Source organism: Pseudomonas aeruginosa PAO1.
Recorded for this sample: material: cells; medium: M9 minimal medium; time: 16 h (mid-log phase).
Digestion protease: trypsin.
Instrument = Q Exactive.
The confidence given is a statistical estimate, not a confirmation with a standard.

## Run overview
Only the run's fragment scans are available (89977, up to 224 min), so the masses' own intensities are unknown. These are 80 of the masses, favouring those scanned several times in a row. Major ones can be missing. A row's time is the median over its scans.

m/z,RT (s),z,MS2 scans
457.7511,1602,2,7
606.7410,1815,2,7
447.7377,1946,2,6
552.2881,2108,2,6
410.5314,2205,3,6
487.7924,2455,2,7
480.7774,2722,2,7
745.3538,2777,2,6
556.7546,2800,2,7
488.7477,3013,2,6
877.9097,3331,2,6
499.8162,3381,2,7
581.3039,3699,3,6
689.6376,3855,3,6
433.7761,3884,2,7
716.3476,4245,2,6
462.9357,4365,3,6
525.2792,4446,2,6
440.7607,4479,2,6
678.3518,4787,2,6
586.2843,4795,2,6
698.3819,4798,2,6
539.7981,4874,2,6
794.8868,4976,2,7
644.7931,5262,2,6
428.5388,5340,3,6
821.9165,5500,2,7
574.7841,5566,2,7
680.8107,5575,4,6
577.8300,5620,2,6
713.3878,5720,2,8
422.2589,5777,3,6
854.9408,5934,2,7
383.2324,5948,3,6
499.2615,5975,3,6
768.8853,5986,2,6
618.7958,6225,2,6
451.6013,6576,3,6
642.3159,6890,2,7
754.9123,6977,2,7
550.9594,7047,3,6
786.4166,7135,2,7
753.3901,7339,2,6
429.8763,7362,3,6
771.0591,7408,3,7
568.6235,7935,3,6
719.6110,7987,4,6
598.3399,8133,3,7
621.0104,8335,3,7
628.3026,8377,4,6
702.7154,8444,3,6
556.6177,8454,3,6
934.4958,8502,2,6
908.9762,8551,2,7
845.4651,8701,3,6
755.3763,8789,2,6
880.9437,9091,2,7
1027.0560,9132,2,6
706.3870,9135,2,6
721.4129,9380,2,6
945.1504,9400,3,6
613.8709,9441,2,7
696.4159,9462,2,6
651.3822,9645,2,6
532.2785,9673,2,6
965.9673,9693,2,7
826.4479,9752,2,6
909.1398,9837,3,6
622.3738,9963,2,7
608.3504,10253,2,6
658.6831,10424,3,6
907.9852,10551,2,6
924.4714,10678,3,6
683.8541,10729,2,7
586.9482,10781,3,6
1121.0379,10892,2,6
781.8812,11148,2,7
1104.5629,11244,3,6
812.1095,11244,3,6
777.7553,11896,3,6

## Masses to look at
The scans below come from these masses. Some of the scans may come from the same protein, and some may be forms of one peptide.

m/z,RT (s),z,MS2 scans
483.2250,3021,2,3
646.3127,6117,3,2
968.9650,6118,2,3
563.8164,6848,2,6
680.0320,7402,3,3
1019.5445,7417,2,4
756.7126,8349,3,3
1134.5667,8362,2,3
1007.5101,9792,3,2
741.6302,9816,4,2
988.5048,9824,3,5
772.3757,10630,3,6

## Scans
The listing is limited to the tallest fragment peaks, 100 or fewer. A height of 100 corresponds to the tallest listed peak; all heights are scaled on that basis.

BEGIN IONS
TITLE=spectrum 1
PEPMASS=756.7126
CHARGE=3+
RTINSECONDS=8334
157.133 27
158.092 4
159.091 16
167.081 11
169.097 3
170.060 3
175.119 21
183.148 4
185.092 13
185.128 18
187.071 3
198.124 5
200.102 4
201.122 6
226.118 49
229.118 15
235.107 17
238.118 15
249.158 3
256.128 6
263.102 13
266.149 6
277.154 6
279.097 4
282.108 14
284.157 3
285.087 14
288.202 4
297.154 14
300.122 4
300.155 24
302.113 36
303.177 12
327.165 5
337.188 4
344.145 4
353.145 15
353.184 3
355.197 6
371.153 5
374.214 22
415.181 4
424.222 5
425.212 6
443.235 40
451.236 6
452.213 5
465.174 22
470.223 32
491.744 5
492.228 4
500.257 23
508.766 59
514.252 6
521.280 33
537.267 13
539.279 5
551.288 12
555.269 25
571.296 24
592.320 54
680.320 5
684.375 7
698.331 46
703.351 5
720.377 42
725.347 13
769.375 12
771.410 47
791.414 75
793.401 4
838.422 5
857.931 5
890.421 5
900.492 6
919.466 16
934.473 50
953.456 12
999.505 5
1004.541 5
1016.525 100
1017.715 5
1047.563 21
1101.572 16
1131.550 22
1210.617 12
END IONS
Shortlist:
1. AIDPSAPSVADLDPQAQAFAQR, 0.99
Peaks accounted for: 1016.525: y9+ | 791.414: y7+ | 508.766: y9++ | 592.320: y5+ | 226.118: internal PQ | 720.377: y6+ | 521.280: y4+ | 470.223: internal PSVAD | 157.133: a2+ | 300.155: b3+ | 500.257: y9-NH3++ | 1131.550: y10+ | 374.214: y3+ | 175.119: y1+ | 185.128: b2+ | 919.466: y8+ | 238.118: internal PSA-H2O | 229.118: internal ID | 297.154: internal PQA | 537.267: b6-H2O+ | 185.092: internal PS | 303.177: y2+ | 167.081: internal PS-H2O | 355.197: internal APSV | 256.128: internal PSA | 201.122: internal ID-CO | 425.212: internal PQAQ | 838.422: b9+ | 371.153: internal DPSA | 999.505: y9-NH3+ | 703.351: y6-NH3+ | 539.279: internal PSAPSV | 198.124: internal PQ-CO | 415.181: internal ADLD | 344.145: internal DLD | 158.092: y1-NH3+ | 200.102: internal QA | 169.097: internal AP | 353.184: internal PSAP | 187.071: internal AD

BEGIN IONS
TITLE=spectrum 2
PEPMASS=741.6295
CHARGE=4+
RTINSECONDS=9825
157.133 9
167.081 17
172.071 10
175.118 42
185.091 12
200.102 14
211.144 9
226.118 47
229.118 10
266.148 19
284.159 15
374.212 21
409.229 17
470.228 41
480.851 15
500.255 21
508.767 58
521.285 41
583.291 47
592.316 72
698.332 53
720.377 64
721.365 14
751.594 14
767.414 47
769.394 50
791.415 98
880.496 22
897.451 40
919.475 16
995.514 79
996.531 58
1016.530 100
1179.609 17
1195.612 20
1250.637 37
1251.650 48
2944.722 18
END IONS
Against scan 1, the neutral mass is about 695.37 Da heavier. Shared peaks include that scan's y3+, y4+, y5+, y6+, y7+, y8+, y9+ and y9++. Moved by the same mass: that scan's b2+ to 880.496 (b9+ here), b3+ to 995.514 (b10+ here).
Shortlist:
1. LGFAVAHAIDPSAPSVADLDPQAQAFAQR, 0.90
Peaks accounted for: 1016.530: y9+ | 791.415: y7+ | 995.514: b10+ | 592.316: y5+ | 720.377: y6+ | 508.767: y9++ | 1251.650: b13+ isotope | 226.118: internal PQ | 767.414: b8+ | 175.118: y1+ | 521.285: y4+ | 1250.637: b13+ | 880.496: b9+ | 374.212: y3+ | 500.255: y9-NH3++ | 266.148: internal PSV-H2O | 1179.609: b12+ | 167.081: internal PS-H2O | 919.475: y8+ | 284.159: internal PSV | 200.102: internal QA | 185.091: internal PS | 229.118: internal ID
Further peaks fit a co-eluting peptide: NGTDGSLTVAINALQSVSSPHR, 3+, precursor 742.05. Ions: 172.071: b2+ | 409.229: y3+ | 583.291: y5+ | 769.394: y7+ | 897.451: y8+ | 1195.612: y11+

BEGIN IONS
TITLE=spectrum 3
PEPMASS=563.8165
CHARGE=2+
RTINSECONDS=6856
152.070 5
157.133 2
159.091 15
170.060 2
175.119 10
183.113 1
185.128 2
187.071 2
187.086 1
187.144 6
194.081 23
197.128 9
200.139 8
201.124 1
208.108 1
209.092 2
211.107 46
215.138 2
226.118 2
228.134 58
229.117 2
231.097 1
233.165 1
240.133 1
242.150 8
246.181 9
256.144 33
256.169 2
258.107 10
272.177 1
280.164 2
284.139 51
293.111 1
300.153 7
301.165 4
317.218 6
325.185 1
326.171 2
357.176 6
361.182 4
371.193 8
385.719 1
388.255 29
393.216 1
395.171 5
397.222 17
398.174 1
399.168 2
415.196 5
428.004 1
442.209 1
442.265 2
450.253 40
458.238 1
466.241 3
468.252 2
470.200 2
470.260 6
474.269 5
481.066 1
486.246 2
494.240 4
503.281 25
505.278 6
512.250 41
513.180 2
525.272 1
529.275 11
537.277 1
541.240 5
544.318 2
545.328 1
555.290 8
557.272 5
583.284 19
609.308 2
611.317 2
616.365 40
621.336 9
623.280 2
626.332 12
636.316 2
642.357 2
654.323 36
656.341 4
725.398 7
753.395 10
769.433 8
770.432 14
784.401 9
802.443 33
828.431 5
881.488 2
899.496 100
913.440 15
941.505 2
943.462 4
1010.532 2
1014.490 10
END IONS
Shortlist:
1. VQPWLDAAVK, 0.99
Peaks accounted for: 899.496: y8+ | 228.134: b2+ | 284.139: internal PW | 211.107: b2-NH3+ | 512.250: internal PWLD | 450.253: y8++ | 616.365: y6+ | 654.323: internal PWLDAA | 802.443: y7+ | 256.144: internal PW-CO | 388.255: y4+ | 503.281: y5+ | 583.284: internal PWLDA | 397.222: internal PWL | 159.091: imm W | 258.107: internal DAA | 246.181: y2+ | 371.193: internal LDAA | 200.139: a2+ | 242.150: internal AAV | 300.153: internal LDA | 317.218: y3+ | 357.176: internal DAAV | 505.278: y9-H2O++ | 415.196: internal WLD | 494.240: b4-NH3+ | 229.117: internal LD | 187.071: internal DA | 1010.532: y9-NH3+ | 881.488: y8-H2O+ | 226.118: internal QP | 393.216: y7-NH3++ | 325.185: b3+ | 201.124: internal LD-CO

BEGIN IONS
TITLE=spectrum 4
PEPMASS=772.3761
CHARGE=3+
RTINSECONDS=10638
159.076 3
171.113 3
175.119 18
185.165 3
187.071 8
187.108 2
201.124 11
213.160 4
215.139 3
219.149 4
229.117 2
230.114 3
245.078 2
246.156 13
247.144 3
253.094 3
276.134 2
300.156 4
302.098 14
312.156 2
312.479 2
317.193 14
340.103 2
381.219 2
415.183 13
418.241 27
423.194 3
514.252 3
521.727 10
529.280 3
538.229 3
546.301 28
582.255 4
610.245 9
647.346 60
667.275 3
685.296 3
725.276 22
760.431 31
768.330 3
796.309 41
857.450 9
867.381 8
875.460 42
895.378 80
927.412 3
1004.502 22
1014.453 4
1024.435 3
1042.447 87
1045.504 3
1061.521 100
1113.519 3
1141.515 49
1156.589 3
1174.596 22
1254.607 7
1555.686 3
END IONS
Shortlist:
1. DIEDHDAVFVLGEDLTQTAAR, 0.99
Peaks accounted for: 1061.521: y10+ | 1042.447: b9+ | 895.378: b8+ | 647.346: y6+ | 1141.515: b10+ | 875.460: y8+ | 796.309: b7+ | 760.431: y7+ | 546.301: y5+ | 418.241: y4+ | 1174.596: y11+ | 725.276: b6+ | 1004.502: y9+ | 175.119: y1+ | 317.193: y3+ | 302.098: internal GED | 415.183: internal LGED | 246.156: y2+ | 201.124: a2+ | 521.727: b9++ | 610.245: b5+ | 857.450: y8-H2O+ | 867.381: a8+ | 187.071: internal DA | 1254.607: b11+ | 219.149: internal VF-CO | 582.255: a5+ | 300.156: internal LGE | 213.160: internal VL | 1014.453: a9+ | 253.094: internal DH | 1156.589: y11-H2O+ | 159.076: internal DA-CO | 1555.686: b14+ | 1113.519: a10+ | 230.114: internal TQ | 185.165: internal VL-CO | 1024.435: b9-H2O+ | 171.113: internal AV | 215.139: internal LT | 247.144: internal VF | 245.078: internal ED | 229.117: b2+

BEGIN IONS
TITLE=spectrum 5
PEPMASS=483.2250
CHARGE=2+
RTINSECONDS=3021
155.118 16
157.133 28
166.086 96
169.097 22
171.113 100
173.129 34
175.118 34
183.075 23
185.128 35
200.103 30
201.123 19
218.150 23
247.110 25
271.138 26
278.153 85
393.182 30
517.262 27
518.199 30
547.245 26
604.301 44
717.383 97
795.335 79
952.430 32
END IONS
Shortlist:
1. AVEMAADMK, 0.90
Peaks accounted for: 171.113: b2+ | 278.153: y2+ | 795.335: y7+ | 393.182: y3+

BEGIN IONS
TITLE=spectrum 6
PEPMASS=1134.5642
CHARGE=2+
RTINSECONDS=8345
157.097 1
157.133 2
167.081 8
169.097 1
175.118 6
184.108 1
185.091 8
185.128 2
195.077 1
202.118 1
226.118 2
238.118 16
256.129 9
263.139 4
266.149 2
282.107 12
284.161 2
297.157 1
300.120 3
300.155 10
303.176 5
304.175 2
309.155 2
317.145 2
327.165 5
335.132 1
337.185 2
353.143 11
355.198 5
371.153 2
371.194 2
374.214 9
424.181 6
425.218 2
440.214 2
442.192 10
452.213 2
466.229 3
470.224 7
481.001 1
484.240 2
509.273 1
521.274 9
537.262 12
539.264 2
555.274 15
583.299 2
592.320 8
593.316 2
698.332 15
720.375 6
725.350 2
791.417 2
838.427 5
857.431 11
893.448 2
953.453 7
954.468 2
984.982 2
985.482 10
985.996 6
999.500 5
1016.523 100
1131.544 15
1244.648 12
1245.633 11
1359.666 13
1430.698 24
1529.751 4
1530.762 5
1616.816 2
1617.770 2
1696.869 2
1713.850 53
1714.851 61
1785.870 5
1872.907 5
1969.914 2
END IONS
The same neutral mass as scan 1, in a different charge state and at about the same time. Recurring here: that scan's y2+, y3+, y4+, y5+, y6+, y7+, y9+ and y10+.
Shortlist:
1. AIDPSAPSVADLDPQAQAFAQR, 0.99
Peaks accounted for: 1016.523: y9+ | 1714.851: y16+ isotope | 1713.850: y16+ | 1430.698: y13+ | 238.118: internal PSA-H2O | 555.274: b6+ | 1131.544: y10+ | 1359.666: y12+ | 537.262: b6-H2O+ | 1244.648: y11+ | 282.107: internal DPS-H2O | 857.431: y16++ | 300.155: b3+ | 521.274: y4+ | 374.214: y3+ | 256.129: internal PSA | 167.081: internal PS-H2O | 592.320: y5+ | 185.091: internal PS | 470.224: internal PSVAD | 175.118: y1+ | 720.375: y6+ | 838.427: b9+ | 355.198: internal APSV | 999.500: y9-NH3+ | 303.176: y2+ | 1530.762: b16-H2O+ | 1529.751: y14+ | 300.120: internal DPS | 466.229: b5-H2O+ | 266.149: internal PSV-H2O | 157.133: a2+ | 284.161: internal PSV | 371.153: internal DPSA | 1616.816: y15+ | 484.240: b5+ | 791.417: y7+ | 185.128: b2+ | 984.982: y19++ | 226.118: internal PQ | 440.214: internal PSAPS | 169.097: internal AP | 297.157: internal PQA | 157.097: internal PS-CO

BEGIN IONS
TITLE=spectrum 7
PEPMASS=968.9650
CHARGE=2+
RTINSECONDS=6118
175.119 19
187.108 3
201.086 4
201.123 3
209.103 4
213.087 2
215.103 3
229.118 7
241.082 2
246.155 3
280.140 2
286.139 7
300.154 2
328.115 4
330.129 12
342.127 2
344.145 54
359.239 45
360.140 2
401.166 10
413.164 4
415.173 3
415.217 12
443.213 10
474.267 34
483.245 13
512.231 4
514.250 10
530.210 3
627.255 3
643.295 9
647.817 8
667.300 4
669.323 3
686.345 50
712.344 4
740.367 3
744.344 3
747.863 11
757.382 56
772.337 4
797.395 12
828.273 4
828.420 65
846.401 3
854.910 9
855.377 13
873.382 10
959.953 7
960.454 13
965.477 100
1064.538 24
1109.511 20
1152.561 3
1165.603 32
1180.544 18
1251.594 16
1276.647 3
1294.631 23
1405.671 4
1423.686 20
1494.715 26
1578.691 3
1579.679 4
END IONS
Shortlist:
1. LDDVAEETVHAAPDDLAR, 0.99
Peaks accounted for: 965.477: y9+ | 828.420: y8+ | 757.382: y7+ | 344.145: b3+ | 686.345: y6+ | 359.239: y3+ | 474.267: y4+ | 1165.603: y11+ | 1494.715: y14+ | 1064.538: y10+ | 1294.631: y12+ | 1109.511: b10+ | 1423.686: y13+ | 175.119: y1+ | 1180.544: b11+ | 1251.594: b12+ | 960.454: parent-NH3++ | 855.377: b8-H2O+ | 483.245: y9++ | 330.129: internal DDV | 797.395: y15++ | 415.217: a4+ | 747.863: y14++ | 873.382: b8+ | 401.166: internal DDVA | 514.250: b5+ | 443.213: b4+ | 854.910: y16++ | 643.295: b6+ | 647.817: y12++ | 959.953: parent-H2O++ | 229.118: b2+ | 286.139: internal DVA | 512.231: internal PDDLA | 712.344: y13++ | 1405.671: y13-H2O+ | 772.337: b7+ | 201.086: internal AE | 328.115: internal PDD | 209.103: internal HA | 1578.691: b15+ | 201.123: a2+ | 215.103: internal DV | 744.344: a7+ | 846.401: b16++ | 669.323: y6-NH3+ | 187.108: internal DV-CO | 246.155: y2+ | 300.154: internal VAE | 342.127: internal EET-H2O | 360.140: internal EET | 213.087: internal PD | 280.140: internal HAA

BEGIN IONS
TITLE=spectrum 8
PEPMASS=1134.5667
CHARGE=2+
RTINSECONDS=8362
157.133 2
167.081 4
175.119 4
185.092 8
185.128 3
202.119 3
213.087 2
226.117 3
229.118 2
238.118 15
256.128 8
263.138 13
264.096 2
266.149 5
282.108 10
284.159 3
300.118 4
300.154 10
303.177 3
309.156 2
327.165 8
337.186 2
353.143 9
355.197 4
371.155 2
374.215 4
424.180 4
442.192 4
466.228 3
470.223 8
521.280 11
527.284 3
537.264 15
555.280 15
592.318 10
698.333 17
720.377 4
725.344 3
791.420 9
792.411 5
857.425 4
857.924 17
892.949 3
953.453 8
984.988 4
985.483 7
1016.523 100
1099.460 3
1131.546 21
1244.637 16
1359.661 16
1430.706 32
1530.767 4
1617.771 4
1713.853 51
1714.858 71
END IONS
Same neutral mass as scan 1, in a different charge state and at about the same time. Shared peaks include scan 1's y2+, y3+, y4+, y5+, y6+, y7+, y9+ and y10+.
Shortlist:
1. AIDPSAPSVADLDPQAQAFAQR, 0.99
Peaks accounted for: 1016.523: y9+ | 1714.858: y16+ isotope | 1713.853: y16+ | 1430.706: y13+ | 1131.546: y10+ | 1244.637: y11+ | 1359.661: y12+ | 238.118: internal PSA-H2O | 537.264: b6-H2O+ | 555.280: b6+ | 521.280: y4+ | 282.108: internal DPS-H2O | 592.318: y5+ | 300.154: b3+ | 791.420: y7+ | 185.092: internal PS | 256.128: internal PSA | 470.223: internal PSVAD | 985.483: y19++ isotope | 266.149: internal PSV-H2O | 720.377: y6+ | 167.081: internal PS-H2O | 175.119: y1+ | 374.215: y3+ | 984.988: y19++ | 857.425: y16++ | 300.118: internal DPS | 355.197: internal APSV | 185.128: b2+ | 892.949: y17++ | 226.117: internal PQ | 466.228: b5-H2O+ | 284.159: internal PSV | 303.177: y2+ | 527.284: a6+ | 157.133: a2+ | 371.155: internal DPSA | 229.118: internal ID | 213.087: internal DP

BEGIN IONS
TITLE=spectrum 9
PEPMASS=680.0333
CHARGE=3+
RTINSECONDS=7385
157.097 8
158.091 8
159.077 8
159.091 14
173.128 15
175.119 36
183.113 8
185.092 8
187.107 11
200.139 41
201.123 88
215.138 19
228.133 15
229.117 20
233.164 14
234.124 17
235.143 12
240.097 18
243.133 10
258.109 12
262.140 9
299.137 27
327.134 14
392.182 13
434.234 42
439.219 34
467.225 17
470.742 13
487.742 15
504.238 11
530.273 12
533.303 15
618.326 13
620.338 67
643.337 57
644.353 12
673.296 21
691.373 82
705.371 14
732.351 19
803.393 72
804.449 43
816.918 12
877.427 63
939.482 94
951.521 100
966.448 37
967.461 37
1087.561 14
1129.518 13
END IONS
Shortlist:
1. NIAQHAQNPLFIASVSATR, 0.99
Peaks accounted for: 951.521: y9+ | 691.373: y7+ | 620.338: y6+ | 877.427: b8+ | 804.449: y8+ | 434.234: y4+ | 200.139: a2+ | 175.119: y1+ | 439.219: b8++ | 228.133: b2+ | 487.742: b9++ | 533.303: y5+ | 1087.561: b10+ | 187.107: internal SV | 159.077: internal AS | 158.091: y1-NH3+
Further peaks fit a co-eluting peptide: DIYYALDEAER, 2+, precursor 679.32. Ions: 229.117: b2+ | 392.182: b3+ | 504.238: y4+ | 732.351: y6+ | 803.393: y7+ | 966.448: y8+ | 1129.518: y9+

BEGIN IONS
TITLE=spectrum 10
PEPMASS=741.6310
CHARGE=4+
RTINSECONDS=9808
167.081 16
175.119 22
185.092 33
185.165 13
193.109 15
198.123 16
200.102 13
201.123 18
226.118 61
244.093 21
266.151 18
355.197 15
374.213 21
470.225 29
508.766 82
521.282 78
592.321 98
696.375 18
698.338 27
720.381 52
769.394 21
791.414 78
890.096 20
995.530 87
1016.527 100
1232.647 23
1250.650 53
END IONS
The same precursor as scan 2 and at about the same time. Recurring here: scan 2's y1+, y3+, y4+, y5+, y6+, y7+, y9+ and y9++.
Shortlist:
1. LGFAVAHAIDPSAPSVADLDPQAQAFAQR, 0.90
Peaks accounted for: 1016.527: y9+ | 592.321: y5+ | 995.530: b10+ | 508.766: y9++ | 521.282: y4+ | 791.414: y7+ | 226.118: internal PQ | 1250.650: b13+ | 720.381: y6+ | 185.092: internal PS | 470.225: internal PSVAD | 1232.647: b13-H2O+ | 175.119: y1+ | 374.213: y3+ | 696.375: b7+ | 167.081: internal PS-H2O | 198.123: internal PQ-CO | 355.197: internal APSV | 200.102: internal QA

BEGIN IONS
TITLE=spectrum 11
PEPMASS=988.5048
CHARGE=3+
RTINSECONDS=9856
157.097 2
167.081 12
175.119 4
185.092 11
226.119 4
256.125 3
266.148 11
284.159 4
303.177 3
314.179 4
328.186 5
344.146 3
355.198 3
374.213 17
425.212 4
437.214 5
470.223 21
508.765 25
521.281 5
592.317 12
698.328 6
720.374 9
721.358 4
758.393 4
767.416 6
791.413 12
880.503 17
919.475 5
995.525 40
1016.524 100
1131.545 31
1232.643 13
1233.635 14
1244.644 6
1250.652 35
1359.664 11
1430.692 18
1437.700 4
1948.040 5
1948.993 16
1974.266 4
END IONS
Same neutral mass as scan 10, at another charge. Recurring here: scan 10's y1+, y3+, y4+, y5+, y6+, y7+, y9+ and y9++.
Shortlist:
1. LGFAVAHAIDPSAPSVADLDPQAQAFAQR, 0.99
Peaks accounted for: 1016.524: y9+ | 995.525: b10+ | 1250.652: b13+ | 1131.545: y10+ | 508.765: y9++ | 470.223: internal PSVAD | 1430.692: y13+ | 880.503: b9+ | 374.213: y3+ | 1232.643: b13-H2O+ | 167.081: internal PS-H2O | 592.317: y5+ | 791.413: y7+ | 185.092: internal PS | 1359.664: y12+ | 266.148: internal PSV-H2O | 720.374: y6+ | 1244.644: y11+ | 767.416: b8+ | 521.281: y4+ | 919.475: y8+ | 437.214: internal HAID | 226.119: internal PQ | 284.159: internal PSV | 758.393: b16-H2O++ | 175.119: y1+ | 425.212: internal PQAQ | 344.146: internal DLD | 303.177: y2+ | 355.198: internal APSV | 157.097: internal PS-CO

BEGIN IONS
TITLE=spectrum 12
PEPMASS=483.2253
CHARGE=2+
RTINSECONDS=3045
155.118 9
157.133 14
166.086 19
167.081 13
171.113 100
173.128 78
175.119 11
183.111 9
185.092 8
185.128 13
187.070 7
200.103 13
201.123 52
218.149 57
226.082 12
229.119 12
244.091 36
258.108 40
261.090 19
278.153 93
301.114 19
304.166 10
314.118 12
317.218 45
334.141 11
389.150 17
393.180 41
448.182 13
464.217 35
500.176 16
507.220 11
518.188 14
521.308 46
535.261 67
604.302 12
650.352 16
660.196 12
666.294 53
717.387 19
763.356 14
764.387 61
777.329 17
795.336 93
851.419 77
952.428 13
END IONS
The same precursor as scan 5 and at about the same time. Recurring here: scan 5's b2+, y2+, y3+ and y7+.
Shortlist:
1. AVEMAADMK, 0.99
Peaks accounted for: 171.113: b2+ | 278.153: y2+ | 795.336: y7+ | 666.294: y6+ | 393.180: y3+ | 258.108: internal AAD | 464.217: y4+ | 389.150: internal MAAD | 777.329: y7-H2O+
Further peaks fit a co-eluting peptide: LSNEGFVAK, 2+, precursor 482.76. Ions: 201.123: b2+ | 218.149: y2+ | 317.218: y3+ | 521.308: y5+ | 650.352: y6+ | 851.419: y8+

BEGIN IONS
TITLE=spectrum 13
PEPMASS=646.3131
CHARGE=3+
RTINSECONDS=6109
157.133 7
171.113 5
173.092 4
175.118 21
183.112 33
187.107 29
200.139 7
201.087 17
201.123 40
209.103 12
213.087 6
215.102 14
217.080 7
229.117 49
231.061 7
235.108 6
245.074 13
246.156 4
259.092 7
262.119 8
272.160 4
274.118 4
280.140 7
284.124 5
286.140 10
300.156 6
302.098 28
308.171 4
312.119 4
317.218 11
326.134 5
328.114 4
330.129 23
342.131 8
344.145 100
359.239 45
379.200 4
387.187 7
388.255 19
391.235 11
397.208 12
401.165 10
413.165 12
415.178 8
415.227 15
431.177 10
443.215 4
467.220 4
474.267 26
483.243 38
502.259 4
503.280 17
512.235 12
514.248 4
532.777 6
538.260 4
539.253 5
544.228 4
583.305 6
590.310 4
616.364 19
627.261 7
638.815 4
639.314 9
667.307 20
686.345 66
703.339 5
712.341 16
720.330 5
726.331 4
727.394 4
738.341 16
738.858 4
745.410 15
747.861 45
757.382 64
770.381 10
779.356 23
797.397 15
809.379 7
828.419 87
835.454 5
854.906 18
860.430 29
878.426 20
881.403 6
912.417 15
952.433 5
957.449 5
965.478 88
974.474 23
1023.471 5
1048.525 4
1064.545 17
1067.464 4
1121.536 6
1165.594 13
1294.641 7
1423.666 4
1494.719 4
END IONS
The same neutral mass as scan 7, in a different charge state and at about the same time. Recurring here: that scan's y11+, y12+, y13+, y13++, y14+, y14++, y15++ and y16++.
Shortlist:
1. LDDVAEETVHAAPDDLAR, 0.99
Peaks accounted for: 344.145: b3+ | 965.478: y9+ | 828.419: y8+ | 686.345: y6+ | 757.382: y7+ | 229.117: b2+ | 747.861: y14++ | 359.239: y3+ | 201.123: a2+ | 483.243: y9++ | 187.107: internal DV-CO | 474.267: y4+ | 330.129: internal DDV | 175.118: y1+ | 854.906: y16++ | 201.087: internal AE | 1064.545: y10+ | 712.341: y13++ | 912.417: y17++ | 797.397: y15++ | 215.102: internal DV | 1165.594: y11+ | 209.103: internal HA | 512.235: internal PDDLA | 401.165: internal DDVA | 431.177: internal AEET | 286.140: internal DVA | 639.314: y12-NH3++ | 415.178: internal DVAE | 280.140: internal HAA | 231.061: internal DD | 1294.641: y12+ | 259.092: internal EE | 583.305: y11++ | 300.156: internal VAE | 532.777: y10++ | 213.087: internal PD | 703.339: y13-H2O++ | 171.113: internal VA | 326.134: b3-H2O+ | 284.124: internal APD | 638.815: y12-H2O++ | 173.092: internal AE-CO | 246.156: y2+ | 1423.666: y13+ | 1494.719: y14+ | 514.248: b5+ | 328.114: internal PDD | 443.215: b4+ | 738.858: y14-H2O++ | 308.171: internal VHA
Further peaks fit a co-eluting peptide: GDFNDEIDAGIK, 2+, precursor 647.30. Ions: 317.218: y3+ | 388.255: y4+ | 503.280: y5+ | 616.364: y6+ | 745.410: y7+ | 860.430: y8+ | 974.474: y9+

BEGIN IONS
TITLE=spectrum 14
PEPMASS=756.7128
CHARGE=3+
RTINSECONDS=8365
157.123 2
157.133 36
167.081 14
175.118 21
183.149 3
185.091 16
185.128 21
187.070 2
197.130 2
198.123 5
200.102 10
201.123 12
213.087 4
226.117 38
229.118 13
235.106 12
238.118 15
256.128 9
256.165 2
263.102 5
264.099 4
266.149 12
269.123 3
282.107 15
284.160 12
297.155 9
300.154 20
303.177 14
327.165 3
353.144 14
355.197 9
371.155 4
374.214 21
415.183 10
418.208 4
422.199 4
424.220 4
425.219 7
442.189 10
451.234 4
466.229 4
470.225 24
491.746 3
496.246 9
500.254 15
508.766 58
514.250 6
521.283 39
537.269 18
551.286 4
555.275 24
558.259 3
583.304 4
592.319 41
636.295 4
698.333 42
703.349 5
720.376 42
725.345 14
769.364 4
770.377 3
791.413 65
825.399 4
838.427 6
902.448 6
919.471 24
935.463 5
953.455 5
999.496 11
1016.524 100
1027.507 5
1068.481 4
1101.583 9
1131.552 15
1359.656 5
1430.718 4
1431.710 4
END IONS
The same precursor as scan 1. Shared peaks include scan 1's y4+, y5+, y6+, y7+, y8+, y9+, y9++ and y10+.
Shortlist:
1. AIDPSAPSVADLDPQAQAFAQR, 0.99
Peaks accounted for: 1016.524: y9+ | 791.413: y7+ | 508.766: y9++ | 720.376: y6+ | 592.319: y5+ | 521.283: y4+ | 226.117: internal PQ | 157.133: a2+ | 470.225: internal PSVAD | 919.471: y8+ | 555.275: b6+ | 374.214: y3+ | 185.128: b2+ | 175.118: y1+ | 300.154: b3+ | 537.269: b6-H2O+ | 185.091: internal PS | 1131.552: y10+ | 500.254: y9-NH3++ | 238.118: internal PSA-H2O | 167.081: internal PS-H2O | 303.177: y2+ | 229.118: internal ID | 284.160: internal PSV | 201.123: internal ID-CO | 266.149: internal PSV-H2O | 999.496: y9-NH3+ | 415.183: internal ADLD | 200.102: internal QA | 297.155: internal PQA | 256.128: internal PSA | 496.246: internal PQAQA | 355.197: internal APSV | 838.427: b9+ | 902.448: y8-NH3+ | 198.123: internal PQ-CO | 1359.656: y12+ | 703.349: y6-NH3+ | 466.229: b5-H2O+ | 371.155: internal DPSA | 583.304: internal PSVADL | 213.087: internal DP | 418.208: internal AQAF | 187.070: internal AD

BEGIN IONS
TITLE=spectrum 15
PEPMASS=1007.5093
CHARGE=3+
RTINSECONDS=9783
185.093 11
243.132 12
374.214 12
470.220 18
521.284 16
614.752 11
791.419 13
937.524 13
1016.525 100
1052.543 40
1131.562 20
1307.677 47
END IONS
Shortlist:
1. LGFAVAH[Carbamidomethyl]AIDPSAPSVADLDPQAQAFAQR, 0.35
Peaks accounted for: 1016.525: y9+ | 1307.677: b13+ | 1052.543: b10+ | 1131.562: y10+ | 521.284: y4+ | 791.419: y7+ | 937.524: b9+ | 374.214: y3+ | 185.093: internal PS

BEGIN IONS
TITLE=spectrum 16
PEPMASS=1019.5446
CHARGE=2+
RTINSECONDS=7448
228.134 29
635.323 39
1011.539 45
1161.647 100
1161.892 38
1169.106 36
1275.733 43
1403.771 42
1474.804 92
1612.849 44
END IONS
Shortlist:
1. NIAQHAQNPLFIASVSATR, 0.60
Peaks accounted for: 1161.647: y11+ | 1474.804: y14+ | 1403.771: y13+ | 635.323: b6+ | 228.134: b2+

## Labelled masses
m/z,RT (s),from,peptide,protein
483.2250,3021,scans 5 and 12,AVEMAADMK,nuoG
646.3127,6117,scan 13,LDDVAEETVHAAPDDLAR,nuoG
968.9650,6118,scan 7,LDDVAEETVHAAPDDLAR,nuoG
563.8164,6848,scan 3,VQPWLDAAVK,nuoG
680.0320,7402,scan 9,NIAQHAQNPLFIASVSATR,nuoG
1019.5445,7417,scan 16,NIAQHAQNPLFIASVSATR (uncertain),"nuoG, if the peptide is right"
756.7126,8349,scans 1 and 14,AIDPSAPSVADLDPQAQAFAQR,nuoG
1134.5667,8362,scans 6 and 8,AIDPSAPSVADLDPQAQAFAQR,nuoG
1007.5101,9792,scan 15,LGFAVAH[Carbamidomethyl]AIDPSAPSVADLDPQAQAFAQR (only a guess),"nuoG, if the peptide is right"
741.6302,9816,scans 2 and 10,LGFAVAHAIDPSAPSVADLDPQAQAFAQR,nuoG
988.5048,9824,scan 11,LGFAVAHAIDPSAPSVADLDPQAQAFAQR,nuoG
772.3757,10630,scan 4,DIEDHDAVFVLGEDLTQTAAR,nuoG

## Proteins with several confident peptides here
- Scans 1, 2, 3, 4, 5, 6, 7, 8, 9, 10, 11, 12, 13 and 14: 7 peptides of NADH-quinone oxidoreductase subunit G (nuoG, Q9I0J6). These scans cover residues 365-385 and 398-482 of its 905 residues. Scans 15 and 16 may belong here too.